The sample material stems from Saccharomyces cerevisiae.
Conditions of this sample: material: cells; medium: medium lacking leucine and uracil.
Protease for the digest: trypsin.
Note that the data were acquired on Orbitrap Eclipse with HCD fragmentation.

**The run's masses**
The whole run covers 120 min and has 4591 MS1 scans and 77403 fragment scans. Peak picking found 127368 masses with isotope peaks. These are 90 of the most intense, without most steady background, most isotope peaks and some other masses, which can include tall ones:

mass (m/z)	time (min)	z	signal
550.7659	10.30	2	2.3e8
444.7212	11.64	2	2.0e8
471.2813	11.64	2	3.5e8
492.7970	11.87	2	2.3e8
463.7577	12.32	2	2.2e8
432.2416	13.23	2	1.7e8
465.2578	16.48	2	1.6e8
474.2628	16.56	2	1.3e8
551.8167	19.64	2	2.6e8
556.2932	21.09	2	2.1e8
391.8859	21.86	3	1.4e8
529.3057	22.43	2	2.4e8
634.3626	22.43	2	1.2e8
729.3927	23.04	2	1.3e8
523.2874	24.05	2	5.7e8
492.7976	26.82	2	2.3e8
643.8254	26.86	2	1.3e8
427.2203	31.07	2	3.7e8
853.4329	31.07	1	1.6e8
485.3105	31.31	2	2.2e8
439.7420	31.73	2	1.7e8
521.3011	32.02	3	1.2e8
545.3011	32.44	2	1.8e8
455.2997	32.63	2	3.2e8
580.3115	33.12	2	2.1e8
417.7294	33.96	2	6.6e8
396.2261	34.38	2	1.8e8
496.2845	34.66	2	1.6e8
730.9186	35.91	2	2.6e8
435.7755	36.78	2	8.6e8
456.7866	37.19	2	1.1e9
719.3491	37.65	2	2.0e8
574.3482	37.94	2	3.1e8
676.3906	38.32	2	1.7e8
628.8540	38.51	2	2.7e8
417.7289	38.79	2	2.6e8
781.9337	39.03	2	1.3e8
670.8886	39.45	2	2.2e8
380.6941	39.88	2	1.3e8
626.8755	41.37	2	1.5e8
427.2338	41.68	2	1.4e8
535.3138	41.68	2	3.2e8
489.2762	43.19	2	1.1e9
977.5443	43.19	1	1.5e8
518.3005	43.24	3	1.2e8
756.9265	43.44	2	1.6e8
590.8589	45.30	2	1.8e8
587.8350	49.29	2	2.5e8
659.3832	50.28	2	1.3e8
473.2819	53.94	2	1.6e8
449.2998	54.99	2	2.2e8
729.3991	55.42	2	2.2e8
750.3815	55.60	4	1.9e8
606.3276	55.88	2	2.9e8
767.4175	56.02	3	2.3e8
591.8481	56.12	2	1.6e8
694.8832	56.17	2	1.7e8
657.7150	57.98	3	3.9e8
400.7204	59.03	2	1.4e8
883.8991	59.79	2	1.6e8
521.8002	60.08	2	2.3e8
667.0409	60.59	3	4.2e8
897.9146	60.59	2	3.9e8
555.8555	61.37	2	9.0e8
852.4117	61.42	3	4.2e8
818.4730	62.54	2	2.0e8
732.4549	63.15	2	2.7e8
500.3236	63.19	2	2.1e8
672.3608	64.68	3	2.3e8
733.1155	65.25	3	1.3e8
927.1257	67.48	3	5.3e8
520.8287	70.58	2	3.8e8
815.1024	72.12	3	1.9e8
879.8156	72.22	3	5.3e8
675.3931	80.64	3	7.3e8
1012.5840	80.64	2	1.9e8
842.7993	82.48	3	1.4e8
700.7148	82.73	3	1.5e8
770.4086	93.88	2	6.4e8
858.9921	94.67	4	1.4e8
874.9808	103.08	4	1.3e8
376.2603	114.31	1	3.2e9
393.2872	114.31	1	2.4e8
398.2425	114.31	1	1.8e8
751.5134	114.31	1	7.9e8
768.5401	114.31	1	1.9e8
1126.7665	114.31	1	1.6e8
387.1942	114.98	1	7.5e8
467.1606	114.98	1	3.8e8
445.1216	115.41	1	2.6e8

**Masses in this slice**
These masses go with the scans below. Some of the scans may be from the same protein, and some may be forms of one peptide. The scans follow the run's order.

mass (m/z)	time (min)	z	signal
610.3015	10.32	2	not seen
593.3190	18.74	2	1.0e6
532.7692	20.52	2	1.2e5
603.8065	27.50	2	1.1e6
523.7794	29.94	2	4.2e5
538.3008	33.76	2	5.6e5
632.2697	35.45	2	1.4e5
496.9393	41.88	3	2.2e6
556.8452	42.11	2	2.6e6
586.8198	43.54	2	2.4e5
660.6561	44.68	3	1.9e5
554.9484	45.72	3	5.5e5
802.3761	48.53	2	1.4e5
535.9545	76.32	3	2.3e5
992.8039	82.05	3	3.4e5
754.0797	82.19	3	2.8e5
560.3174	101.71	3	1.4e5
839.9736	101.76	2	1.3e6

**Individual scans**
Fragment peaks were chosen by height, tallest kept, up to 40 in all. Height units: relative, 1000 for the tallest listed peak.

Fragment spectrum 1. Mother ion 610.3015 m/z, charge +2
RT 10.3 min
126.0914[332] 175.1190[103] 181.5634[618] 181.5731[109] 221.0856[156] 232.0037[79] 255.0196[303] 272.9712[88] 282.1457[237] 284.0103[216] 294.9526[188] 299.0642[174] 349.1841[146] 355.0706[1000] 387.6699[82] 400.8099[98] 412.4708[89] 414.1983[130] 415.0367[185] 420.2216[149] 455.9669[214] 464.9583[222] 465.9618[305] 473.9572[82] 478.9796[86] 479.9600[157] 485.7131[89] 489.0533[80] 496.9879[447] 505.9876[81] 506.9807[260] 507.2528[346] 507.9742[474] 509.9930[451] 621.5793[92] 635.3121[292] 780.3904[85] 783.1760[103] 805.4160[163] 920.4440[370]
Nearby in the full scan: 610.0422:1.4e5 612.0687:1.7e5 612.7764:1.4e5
Peptide matches:
- EK[+42.0106]DK[+42.0106]QSASSR, 90%
Fragment assignments: immonium K(ac)-NH3 = 126.0914, y1 = 175.1190, b2-H2O = 282.1457, y3 = 349.1841, int DK[+42.0106]Q = 414.1983, y4 = 420.2216, y5 = 507.2528, y6 = 635.3121, y7 = 805.4160, y8 = 920.4440

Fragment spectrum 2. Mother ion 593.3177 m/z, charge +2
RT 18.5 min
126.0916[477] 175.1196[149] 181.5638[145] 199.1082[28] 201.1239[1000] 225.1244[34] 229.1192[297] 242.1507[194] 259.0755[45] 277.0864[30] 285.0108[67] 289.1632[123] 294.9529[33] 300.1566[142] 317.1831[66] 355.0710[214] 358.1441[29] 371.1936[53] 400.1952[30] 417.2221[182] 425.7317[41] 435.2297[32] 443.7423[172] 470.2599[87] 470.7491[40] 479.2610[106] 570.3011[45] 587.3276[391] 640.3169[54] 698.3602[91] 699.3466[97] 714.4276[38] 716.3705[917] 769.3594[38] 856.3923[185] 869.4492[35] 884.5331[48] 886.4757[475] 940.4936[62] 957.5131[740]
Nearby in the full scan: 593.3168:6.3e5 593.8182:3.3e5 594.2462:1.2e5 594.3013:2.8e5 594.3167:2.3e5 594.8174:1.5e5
Peptide matches:
- DIAK[+42.0106]EK[+42.0106]QNR, 90%
Fragment assignments: immonium K(ac)-NH3 = 126.0916, y1 = 175.1196, a2 = 201.1239, b2 = 229.1192, int AK[+42.0106] = 242.1507, y2 = 289.1632, b3 = 300.1566, int AK[+42.0106]E = 371.1936, y3-NH3 = 400.1952, y3 = 417.2221, y6-NH3^2 = 435.2297, y6^2 = 443.7423, b4 = 470.2599, y7-NH3^2 = 470.7491, y7^2 = 479.2610, y4-NH3 = 570.3011, y4 = 587.3276, y5-H2O = 698.3602, y5-NH3 = 699.3466, y5 = 716.3705, y6-NH3 = 869.4492, y6 = 886.4757, y7-NH3 = 940.4936, y7 = 957.5131

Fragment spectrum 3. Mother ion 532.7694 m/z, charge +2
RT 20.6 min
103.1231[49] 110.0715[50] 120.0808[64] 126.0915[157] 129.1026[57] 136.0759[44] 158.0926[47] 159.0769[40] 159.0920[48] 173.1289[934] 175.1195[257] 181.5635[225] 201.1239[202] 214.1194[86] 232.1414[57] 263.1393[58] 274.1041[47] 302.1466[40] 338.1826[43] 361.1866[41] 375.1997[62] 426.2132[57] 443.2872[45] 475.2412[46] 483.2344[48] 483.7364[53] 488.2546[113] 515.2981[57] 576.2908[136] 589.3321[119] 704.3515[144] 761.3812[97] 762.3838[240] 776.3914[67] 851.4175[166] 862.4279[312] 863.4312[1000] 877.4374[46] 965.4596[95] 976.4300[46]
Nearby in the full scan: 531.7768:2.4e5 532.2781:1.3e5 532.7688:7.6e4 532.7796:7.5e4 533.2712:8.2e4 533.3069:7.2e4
Peptide matches:
- VNFQTHYR, 99%
Fragment assignments: immonium H = 110.0715, immonium F = 120.0808, immonium Y = 136.0759, y1-NH3 = 158.0926, y1 = 175.1195, b2 = 214.1194, y2 = 338.1826, b3 = 361.1866, y6^2 = 426.2132, y3 = 475.2412, y7^2 = 483.2344, y7^2 isotope = 483.7364, y4 = 576.2908, y5 = 704.3515, y6 = 851.4175, y7 = 965.4596

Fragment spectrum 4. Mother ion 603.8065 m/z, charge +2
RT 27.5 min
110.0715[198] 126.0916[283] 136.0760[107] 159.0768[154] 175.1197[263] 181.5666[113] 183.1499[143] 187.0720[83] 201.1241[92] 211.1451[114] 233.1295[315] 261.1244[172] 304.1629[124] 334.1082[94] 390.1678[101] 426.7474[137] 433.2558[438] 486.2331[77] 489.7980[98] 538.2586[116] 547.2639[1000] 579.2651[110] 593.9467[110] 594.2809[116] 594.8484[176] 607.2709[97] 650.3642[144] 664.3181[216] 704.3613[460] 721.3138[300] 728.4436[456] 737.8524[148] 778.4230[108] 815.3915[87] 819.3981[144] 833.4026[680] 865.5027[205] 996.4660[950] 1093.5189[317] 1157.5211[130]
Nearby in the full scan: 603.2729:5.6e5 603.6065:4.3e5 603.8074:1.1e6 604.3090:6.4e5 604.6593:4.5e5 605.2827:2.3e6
Peptide matches:
- LPYETK[+42.0106]EER, 99%
Fragment assignments: immonium K(ac)-NH3 = 126.0916, immonium Y = 136.0760, y1 = 175.1197, a2 = 183.1499, b2 = 211.1451, int PY-CO = 233.1295, int PY = 261.1244, y2 = 304.1629, int PYE = 390.1678, y8-H2O^2 = 538.2586, y8^2 = 547.2639, y5 = 704.3613, y6-H2O = 815.3915, y6 = 833.4026, y7 = 996.4660, y8 = 1093.5189

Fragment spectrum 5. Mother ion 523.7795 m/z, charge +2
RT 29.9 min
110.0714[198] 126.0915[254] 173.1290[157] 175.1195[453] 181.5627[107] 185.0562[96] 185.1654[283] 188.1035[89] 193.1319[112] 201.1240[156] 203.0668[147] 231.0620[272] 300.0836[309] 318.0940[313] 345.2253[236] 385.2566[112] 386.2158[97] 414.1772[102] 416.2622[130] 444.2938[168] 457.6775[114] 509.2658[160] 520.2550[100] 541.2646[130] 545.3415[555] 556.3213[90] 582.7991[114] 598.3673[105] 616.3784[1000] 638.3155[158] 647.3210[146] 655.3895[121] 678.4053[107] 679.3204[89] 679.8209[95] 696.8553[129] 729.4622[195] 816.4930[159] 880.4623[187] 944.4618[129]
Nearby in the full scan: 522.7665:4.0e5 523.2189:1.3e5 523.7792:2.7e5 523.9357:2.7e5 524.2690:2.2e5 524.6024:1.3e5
Peptide matches:
- DDSLATVK[+42.0106]R, 99%
Fragment assignments: immonium K(ac)-NH3 = 126.0915, int SL-CO = 173.1290, y1 = 175.1195, int SL = 201.1240, a2 = 203.0668, b2 = 231.0620, b3-H2O = 300.0836, b3 = 318.0940, y2 = 345.2253, y3 = 444.2938, y4 = 545.3415, y5-H2O = 598.3673, y5 = 616.3784, y6 = 729.4622, y7 = 816.4930

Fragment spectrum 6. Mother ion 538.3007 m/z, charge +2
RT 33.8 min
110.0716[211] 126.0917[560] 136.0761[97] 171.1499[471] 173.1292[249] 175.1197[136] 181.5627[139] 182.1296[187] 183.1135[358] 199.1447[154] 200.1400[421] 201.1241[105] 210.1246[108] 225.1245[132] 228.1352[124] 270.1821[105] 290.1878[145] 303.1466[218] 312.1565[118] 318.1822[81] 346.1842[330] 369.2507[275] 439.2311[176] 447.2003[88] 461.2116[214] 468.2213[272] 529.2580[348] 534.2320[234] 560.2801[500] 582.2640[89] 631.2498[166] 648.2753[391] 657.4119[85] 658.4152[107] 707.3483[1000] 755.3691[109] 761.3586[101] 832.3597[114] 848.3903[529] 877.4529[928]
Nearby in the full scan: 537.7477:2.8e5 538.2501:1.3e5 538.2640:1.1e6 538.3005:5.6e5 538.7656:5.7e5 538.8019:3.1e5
Peptide matches:
- VVK[+42.0106]FVDGNR, 99%
Fragment assignments: immonium K(ac)-NH3 = 126.0917, a2 = 171.1499, y1 = 175.1197, b2 = 199.1447, int VK[+42.0106] = 270.1821, int K[+42.0106]F-CO = 290.1878, int K[+42.0106]F = 318.1822, y3 = 346.1842, b3 = 369.2507, y7^2 = 439.2311, y4 = 461.2116, y5 = 560.2801, y6 = 707.3483, y7 = 877.4529

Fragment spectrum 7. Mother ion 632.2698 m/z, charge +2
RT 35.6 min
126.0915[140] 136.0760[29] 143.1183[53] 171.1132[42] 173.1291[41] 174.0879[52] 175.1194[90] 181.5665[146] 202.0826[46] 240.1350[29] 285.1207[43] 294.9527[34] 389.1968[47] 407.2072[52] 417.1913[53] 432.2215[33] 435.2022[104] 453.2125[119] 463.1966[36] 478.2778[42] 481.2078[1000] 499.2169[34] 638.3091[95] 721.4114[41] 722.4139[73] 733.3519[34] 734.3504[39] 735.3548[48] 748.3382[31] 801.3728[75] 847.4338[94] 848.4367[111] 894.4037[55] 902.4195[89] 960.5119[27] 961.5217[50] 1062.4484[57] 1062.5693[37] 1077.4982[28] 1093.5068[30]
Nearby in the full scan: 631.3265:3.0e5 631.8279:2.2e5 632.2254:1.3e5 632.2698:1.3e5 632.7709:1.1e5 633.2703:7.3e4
Peptide matches:
- NSC[+57.0215]TYC[+57.0215]GVFR, 99%
Fragment assignments: immonium Y = 136.0760, a2 = 174.0879, y1 = 175.1194, b2 = 202.0826, y4 = 478.2778, y5 = 638.3091, y6 = 801.3728, y7 = 902.4195, y8 = 1062.4484

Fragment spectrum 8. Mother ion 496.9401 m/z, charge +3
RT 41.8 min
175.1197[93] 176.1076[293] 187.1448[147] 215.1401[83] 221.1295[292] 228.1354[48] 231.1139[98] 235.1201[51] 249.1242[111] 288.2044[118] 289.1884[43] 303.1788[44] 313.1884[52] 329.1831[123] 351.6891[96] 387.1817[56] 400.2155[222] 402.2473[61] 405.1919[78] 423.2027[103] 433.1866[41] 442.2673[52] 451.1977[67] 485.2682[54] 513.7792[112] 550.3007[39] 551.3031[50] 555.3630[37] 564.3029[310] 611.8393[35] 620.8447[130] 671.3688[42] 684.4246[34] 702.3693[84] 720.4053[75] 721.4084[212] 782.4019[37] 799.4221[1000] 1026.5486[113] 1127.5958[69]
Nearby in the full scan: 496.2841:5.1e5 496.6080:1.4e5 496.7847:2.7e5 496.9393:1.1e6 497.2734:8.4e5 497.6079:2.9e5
Peptide matches:
- FTLTGK[+42.0106]PHYVQR, 99%
Fragment assignments: y1 = 175.1197, int TL-CO = 187.1448, int TL = 215.1401, a2 = 221.1295, int GK[+42.0106] = 228.1354, b2-H2O = 231.1139, int PH = 235.1201, b2 = 249.1242, y2 = 303.1788, int TGK[+42.0106] = 329.1831, y5^2 = 351.6891, y6^2 = 400.2155, y3 = 402.2473, int LTGK[+42.0106] = 442.2673, y7^2 = 485.2682, y8^2 = 513.7792, y9^2 = 564.3029, y10-H2O^2 = 611.8393, y10^2 = 620.8447, y11^2 = 671.3688, y5 = 702.3693, y6-NH3 = 782.4019, y6 = 799.4221, y8 = 1026.5486, y9 = 1127.5958

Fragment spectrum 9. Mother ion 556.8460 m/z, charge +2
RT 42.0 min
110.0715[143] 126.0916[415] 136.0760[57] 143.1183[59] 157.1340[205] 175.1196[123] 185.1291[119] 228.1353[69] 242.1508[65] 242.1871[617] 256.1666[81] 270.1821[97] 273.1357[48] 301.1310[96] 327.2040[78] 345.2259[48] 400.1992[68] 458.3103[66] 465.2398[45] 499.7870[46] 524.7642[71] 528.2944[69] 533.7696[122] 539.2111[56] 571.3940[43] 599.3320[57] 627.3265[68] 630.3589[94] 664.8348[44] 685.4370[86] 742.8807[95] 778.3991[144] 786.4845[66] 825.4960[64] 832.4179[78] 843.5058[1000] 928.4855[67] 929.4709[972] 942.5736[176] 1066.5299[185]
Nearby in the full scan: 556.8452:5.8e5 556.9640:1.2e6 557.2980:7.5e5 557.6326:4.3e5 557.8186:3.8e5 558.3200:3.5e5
Peptide matches:
- K[+42.0106]VGTNLLK[+42.0106]R, 90%
Fragment assignments: immonium K(ac)-NH3 = 126.0916, a1 = 143.1183, y1 = 175.1196, int NL = 228.1353, a2 = 242.1871, b2 = 270.1821, b3 = 327.2040, y2 = 345.2259, y3 = 458.3103, y4 = 571.3940, y5 = 685.4370, y6 = 786.4845, y7-H2O = 825.4960, y7 = 843.5058, y8 = 942.5736

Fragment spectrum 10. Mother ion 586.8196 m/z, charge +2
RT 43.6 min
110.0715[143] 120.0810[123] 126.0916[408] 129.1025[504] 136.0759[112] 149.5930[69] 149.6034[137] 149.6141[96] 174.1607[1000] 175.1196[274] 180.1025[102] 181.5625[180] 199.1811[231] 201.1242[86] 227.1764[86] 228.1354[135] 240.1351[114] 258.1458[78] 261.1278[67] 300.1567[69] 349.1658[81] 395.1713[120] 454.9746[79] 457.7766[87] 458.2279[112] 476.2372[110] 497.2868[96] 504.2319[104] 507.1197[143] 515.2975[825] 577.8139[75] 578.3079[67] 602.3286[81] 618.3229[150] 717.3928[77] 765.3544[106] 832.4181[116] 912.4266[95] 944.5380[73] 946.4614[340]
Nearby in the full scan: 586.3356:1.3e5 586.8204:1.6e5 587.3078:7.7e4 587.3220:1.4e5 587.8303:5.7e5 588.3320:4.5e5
Peptide matches:
- LLNDVDNLTR, 90%
Fragment assignments: y1 = 175.1196, a2 = 199.1811, b2 = 227.1764, precursor-H2O^2 = 577.8139, precursor-NH3^2 = 578.3079, y5 = 618.3229, y6 = 717.3928, y7 = 832.4181, y8 = 946.4614

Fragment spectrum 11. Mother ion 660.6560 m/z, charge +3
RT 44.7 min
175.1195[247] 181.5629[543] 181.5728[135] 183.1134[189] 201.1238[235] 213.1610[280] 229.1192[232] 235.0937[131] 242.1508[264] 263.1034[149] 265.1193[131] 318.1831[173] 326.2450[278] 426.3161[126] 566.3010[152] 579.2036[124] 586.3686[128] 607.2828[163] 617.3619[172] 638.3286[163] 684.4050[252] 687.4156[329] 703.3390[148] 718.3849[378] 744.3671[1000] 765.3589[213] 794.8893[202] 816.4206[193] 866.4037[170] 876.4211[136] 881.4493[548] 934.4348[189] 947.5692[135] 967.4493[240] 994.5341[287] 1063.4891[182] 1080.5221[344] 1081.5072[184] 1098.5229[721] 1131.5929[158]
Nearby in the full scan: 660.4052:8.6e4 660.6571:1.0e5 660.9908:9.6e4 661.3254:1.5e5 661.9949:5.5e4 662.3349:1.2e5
Peptide matches:
- LDYTPDGSHLYGSSLQAR, 99%
Fragment assignments: y1 = 175.1195, a2 = 201.1238, b2 = 229.1192, y10^2 = 566.3010, int PDGSHL = 607.2828, y12^2 = 638.3286, y7 = 718.3849, y14^2 = 744.3671, y15^2 = 794.8893, y16^2 = 876.4211, y8 = 881.4493, y9 = 994.5341, b10-H2O = 1081.5072, y10 = 1131.5929

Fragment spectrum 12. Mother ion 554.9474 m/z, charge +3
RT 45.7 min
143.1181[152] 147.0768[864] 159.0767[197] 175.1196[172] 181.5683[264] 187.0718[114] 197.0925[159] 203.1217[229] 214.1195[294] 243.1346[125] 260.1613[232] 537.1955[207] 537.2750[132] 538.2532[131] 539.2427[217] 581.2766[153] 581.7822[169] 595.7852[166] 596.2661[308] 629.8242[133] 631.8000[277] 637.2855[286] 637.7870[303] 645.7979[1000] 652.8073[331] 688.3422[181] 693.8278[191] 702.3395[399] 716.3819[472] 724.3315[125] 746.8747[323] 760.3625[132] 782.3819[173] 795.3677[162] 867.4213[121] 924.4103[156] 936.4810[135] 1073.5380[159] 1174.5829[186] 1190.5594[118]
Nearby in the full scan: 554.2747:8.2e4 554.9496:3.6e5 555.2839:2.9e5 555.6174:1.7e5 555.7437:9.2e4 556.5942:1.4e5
Relative to scan 3, this peptide measures about 598.30 Da heavier. Recurring here: that scan's b2. Moved by the same mass, divided by the ion's charge: that scan's y2 to 936.4810 (y7 here), y3 to 1073.5380 (y8 here), y4 to 1174.5829 (y9 here), y7^2 to 782.3819 (y12^2 here).
Peptide matches:
- VNFQTHYRDELLQ, 99%
Fragment assignments: y1 = 147.0768, b2-NH3 = 197.0925, b2 = 214.1195, y2-NH3 = 243.1346, y2 = 260.1613, y8^2 = 537.2750, b9^2 = 581.2766, b9^2 isotope = 581.7822, b10-NH3^2 = 637.2855, b10-NH3^2 isotope = 637.7870, b10^2 = 645.7979, b11-NH3^2 = 693.8278, b11^2 = 702.3395, y12^2 = 782.3819, y7 = 936.4810, y8 = 1073.5380, y9 = 1174.5829

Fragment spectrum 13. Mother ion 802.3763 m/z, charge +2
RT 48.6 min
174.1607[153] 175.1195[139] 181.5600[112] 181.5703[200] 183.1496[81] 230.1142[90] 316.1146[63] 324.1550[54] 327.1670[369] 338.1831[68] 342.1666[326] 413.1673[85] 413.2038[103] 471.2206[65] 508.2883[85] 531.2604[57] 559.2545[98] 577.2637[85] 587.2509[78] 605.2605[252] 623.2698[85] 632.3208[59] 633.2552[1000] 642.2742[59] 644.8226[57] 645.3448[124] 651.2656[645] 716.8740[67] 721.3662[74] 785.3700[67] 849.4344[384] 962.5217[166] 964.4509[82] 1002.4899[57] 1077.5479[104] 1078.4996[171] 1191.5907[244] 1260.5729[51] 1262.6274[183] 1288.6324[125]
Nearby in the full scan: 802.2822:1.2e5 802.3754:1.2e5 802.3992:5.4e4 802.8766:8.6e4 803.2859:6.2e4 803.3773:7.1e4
Peptide matches:
- [+42.0106]-SADPINDQSSLC[+57.0215]VR, 99%
Fragment assignments: y1 = 175.1195, b3 = 316.1146, b4 = 413.1673, int INDQ = 471.2206, b6-NH3 = 623.2698, y11^2 = 644.8226, y6 = 721.3662, y7 = 849.4344, y8 = 964.4509, y9 = 1078.4996, y10 = 1191.5907, y11 = 1288.6324

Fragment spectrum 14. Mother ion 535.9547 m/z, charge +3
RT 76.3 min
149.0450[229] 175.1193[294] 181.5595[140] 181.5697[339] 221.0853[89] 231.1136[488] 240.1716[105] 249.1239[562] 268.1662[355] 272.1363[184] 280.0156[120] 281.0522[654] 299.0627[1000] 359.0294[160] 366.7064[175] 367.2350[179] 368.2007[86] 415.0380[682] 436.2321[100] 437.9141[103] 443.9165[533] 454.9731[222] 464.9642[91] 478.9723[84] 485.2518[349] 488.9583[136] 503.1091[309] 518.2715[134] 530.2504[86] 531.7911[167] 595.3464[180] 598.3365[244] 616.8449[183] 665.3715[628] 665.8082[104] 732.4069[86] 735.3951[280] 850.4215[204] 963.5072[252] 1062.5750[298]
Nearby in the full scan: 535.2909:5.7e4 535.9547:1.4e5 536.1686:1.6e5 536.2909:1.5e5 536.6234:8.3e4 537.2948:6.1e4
Peptide matches:
- EFPK[+42.0106]VIDHLFYR, 99%
Fragment assignments: y1 = 175.1193, a2 = 249.1239, int PK[+42.0106]V = 367.2350, y5^2 = 368.2007, b7^2 = 436.2321, y10^3 = 443.9165, y3 = 485.2518, y8^2 = 531.7911, int PK[+42.0106]VID = 595.3464, y4 = 598.3365, y9^2 = 616.8449, y10^2 = 665.3715, int PK[+42.0106]VIDH = 732.4069, y5 = 735.3951, y6 = 850.4215, y7 = 963.5072, y8 = 1062.5750

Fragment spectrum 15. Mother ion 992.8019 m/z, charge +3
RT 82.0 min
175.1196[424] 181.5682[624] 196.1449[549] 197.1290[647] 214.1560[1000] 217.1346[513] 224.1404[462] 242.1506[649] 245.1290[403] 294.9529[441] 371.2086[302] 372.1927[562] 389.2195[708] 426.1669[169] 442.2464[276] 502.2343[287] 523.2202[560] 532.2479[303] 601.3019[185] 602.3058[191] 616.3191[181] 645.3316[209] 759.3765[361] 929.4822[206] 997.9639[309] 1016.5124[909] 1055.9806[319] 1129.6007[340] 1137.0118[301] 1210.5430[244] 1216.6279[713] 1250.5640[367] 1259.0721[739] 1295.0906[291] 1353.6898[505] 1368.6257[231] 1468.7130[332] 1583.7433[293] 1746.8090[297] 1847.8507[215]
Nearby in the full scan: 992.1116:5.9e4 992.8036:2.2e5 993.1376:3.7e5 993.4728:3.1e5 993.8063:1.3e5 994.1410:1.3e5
Peptide matches:
- QLFAPFYDFTYDDHSISK[+42.0106]NLQNDR, 99%
Fragment assignments: y1 = 175.1196, a2 = 214.1560, int PF-CO = 217.1346, b2-H2O = 224.1404, b2 = 242.1506, int PF = 245.1290, b3-H2O = 371.2086, b3-NH3 = 372.1927, b3 = 389.2195, int FYD = 426.1669, b4-H2O = 442.2464, int PFYD = 523.2202, y4 = 532.2479, y5 = 645.3316, y6 = 759.3765, y7 = 929.4822, y16^2 = 997.9639, y8 = 1016.5124, y9 = 1129.6007, y18^2 = 1137.0118, y19^2 = 1210.5430, y10 = 1216.6279, y20-NH3^2 = 1250.5640, y20^2 = 1259.0721, y11 = 1353.6898, y12 = 1468.7130, y13 = 1583.7433, y14 = 1746.8090, y15 = 1847.8507

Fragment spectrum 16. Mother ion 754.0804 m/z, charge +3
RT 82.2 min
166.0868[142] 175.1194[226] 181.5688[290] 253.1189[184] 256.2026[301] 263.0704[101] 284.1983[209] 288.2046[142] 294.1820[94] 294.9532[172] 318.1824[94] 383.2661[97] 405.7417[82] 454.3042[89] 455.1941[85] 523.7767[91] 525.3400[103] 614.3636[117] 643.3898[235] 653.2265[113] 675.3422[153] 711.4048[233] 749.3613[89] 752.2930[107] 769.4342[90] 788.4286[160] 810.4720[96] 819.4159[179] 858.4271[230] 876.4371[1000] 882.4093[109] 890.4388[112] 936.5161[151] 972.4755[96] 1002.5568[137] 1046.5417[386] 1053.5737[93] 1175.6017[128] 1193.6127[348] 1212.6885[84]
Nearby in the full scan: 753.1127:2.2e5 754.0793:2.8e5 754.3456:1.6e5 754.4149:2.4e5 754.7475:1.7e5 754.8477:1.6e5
Peptide matches:
- VSM[+15.9949]K[+42.0106]SSAVLSPITILSAQDVR, 85%
- [+42.0106]-VSM[+15.9949]KSSAVLSPITILSAQDVR, 5%
Fragment assignments (first sequence): y1 = 175.1194, y6 = 675.3422, b7 = 749.3613, y7 = 788.4286, b18^2 = 936.5161, y9 = 1002.5568, y11 = 1212.6885

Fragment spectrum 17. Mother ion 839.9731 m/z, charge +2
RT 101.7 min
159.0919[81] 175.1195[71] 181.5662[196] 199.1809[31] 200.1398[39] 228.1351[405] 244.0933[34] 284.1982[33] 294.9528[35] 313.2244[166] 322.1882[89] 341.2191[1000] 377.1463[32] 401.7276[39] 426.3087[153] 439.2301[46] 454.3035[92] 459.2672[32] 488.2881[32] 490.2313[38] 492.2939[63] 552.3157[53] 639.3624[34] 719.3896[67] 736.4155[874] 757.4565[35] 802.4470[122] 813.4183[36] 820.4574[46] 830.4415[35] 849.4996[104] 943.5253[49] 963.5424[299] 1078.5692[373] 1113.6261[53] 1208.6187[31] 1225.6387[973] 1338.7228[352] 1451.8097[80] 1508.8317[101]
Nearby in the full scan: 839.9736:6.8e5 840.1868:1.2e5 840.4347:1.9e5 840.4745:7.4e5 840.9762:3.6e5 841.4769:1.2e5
Peptide matches:
- K[+42.0106]GLIFDNIPFGIFR, 99%
Fragment assignments: y1 = 175.1195, a2 = 200.1398, b2 = 228.1351, int GLI = 284.1982, a3 = 313.2244, y2 = 322.1882, b3 = 341.2191, int FDN = 377.1463, a4 = 426.3087, b4 = 454.3035, int IFDN = 490.2313, y4 = 492.2939, y5 = 639.3624, y6-NH3 = 719.3896, y6 = 736.4155, a7 = 802.4470, b7-NH3 = 813.4183, b7 = 830.4415, y7 = 849.4996, b8 = 943.5253, y8 = 963.5424, y9 = 1078.5692, y10-NH3 = 1208.6187, y10 = 1225.6387, y11 = 1338.7228, y12 = 1451.8097, y13 = 1508.8317

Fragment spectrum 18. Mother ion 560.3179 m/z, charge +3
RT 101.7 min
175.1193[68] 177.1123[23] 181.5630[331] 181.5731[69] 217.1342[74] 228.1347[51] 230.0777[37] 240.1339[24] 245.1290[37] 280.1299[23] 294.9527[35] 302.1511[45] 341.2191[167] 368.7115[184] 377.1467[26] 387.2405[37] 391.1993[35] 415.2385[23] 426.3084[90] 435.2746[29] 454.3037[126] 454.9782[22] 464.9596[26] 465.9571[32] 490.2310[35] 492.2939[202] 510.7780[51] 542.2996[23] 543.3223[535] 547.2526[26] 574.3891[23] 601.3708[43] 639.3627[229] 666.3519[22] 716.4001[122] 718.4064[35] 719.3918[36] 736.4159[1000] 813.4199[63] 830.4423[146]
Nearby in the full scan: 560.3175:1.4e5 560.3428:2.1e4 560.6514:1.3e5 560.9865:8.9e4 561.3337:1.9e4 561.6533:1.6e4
Same neutral mass as scan 17, in a different charge state and at about the same time. Recurring here: that scan's b2, b3, b4, b7, y1, y4, y5 and y6.
Peptide matches:
- K[+42.0106]GLIFDNIPFGIFR, 95%
Fragment assignments: y1 = 175.1193, int PF-CO = 217.1342, b2 = 228.1347, int DN = 230.0777, int PF = 245.1290, int PFG = 302.1511, b3 = 341.2191, y6^2 = 368.7115, int FDN = 377.1467, a4 = 426.3084, y3 = 435.2746, b4 = 454.3037, int IFDN = 490.2310, y4 = 492.2939, b5 = 601.3708, y5 = 639.3627, b6 = 716.4001, y6-NH3 = 719.3918, y6 = 736.4159, b7-NH3 = 813.4199, b7 = 830.4423

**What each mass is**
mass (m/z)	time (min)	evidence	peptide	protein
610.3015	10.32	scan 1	EK[+42.0106]DK[+42.0106]QSASSR	RGA2
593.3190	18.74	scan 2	DIAK[+42.0106]EK[+42.0106]QNR	REH1
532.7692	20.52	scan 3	VNFQTHYR	REH1
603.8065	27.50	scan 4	LPYETK[+42.0106]EER	REH1
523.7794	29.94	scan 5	DDSLATVK[+42.0106]R	NCS6
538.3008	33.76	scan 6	VVK[+42.0106]FVDGNR	NCS6
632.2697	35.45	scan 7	NSC[+57.0215]TYC[+57.0215]GVFR	NCS6
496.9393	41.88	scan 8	FTLTGK[+42.0106]PHYVQR	CHO1
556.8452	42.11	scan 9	K[+42.0106]VGTNLLK[+42.0106]R	REH1
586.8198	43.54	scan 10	LLNDVDNLTR	RGA2
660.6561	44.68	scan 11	LDYTPDGSHLYGSSLQAR	RGA2
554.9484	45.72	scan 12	VNFQTHYRDELLQ	REH1
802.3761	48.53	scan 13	[+42.0106]-SADPINDQSSLC[+57.0215]VR	RGA2
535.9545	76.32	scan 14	EFPK[+42.0106]VIDHLFYR	REX2
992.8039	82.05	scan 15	QLFAPFYDFTYDDHSISK[+42.0106]NLQNDR	REH1
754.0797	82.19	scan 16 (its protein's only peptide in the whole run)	VSM[+15.9949]K[+42.0106]SSAVLSPITILSAQDVR (site uncertain)	PEX31 (rests on one peptide)
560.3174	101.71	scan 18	K[+42.0106]GLIFDNIPFGIFR	CHO1
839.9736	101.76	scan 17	K[+42.0106]GLIFDNIPFGIFR	CHO1

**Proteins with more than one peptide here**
- Scans 1, 10, 11 and 13: 4 peptides of Rho-type GTPase-activating protein 2 (RGA2, Q06407). These scans cover residues 2-15, 656-675 and 776-793 of its 1009 residues.
- Scans 2, 3, 4, 9, 12 and 15: 6 peptides of Cytoplasmic 60S subunit biogenesis factor REH1 (REH1, Q06709). These scans cover residues 98-106, 110-118, 264-296 and 420-432 of its 432 residues.
- Scans 5, 6 and 7: 3 peptides of Cytoplasmic tRNA 2-thiolation protein 1 (NCS6, P53088). These scans cover residues 114-122, 155-164 and 299-307 of its 359 residues.
- Scans 8, 17 and 18: 2 peptides of CDP-diacylglycerol--serine O-phosphatidyltransferase (CHO1, P08456). These scans cover residues 104-115 and 232-245 of its 276 residues.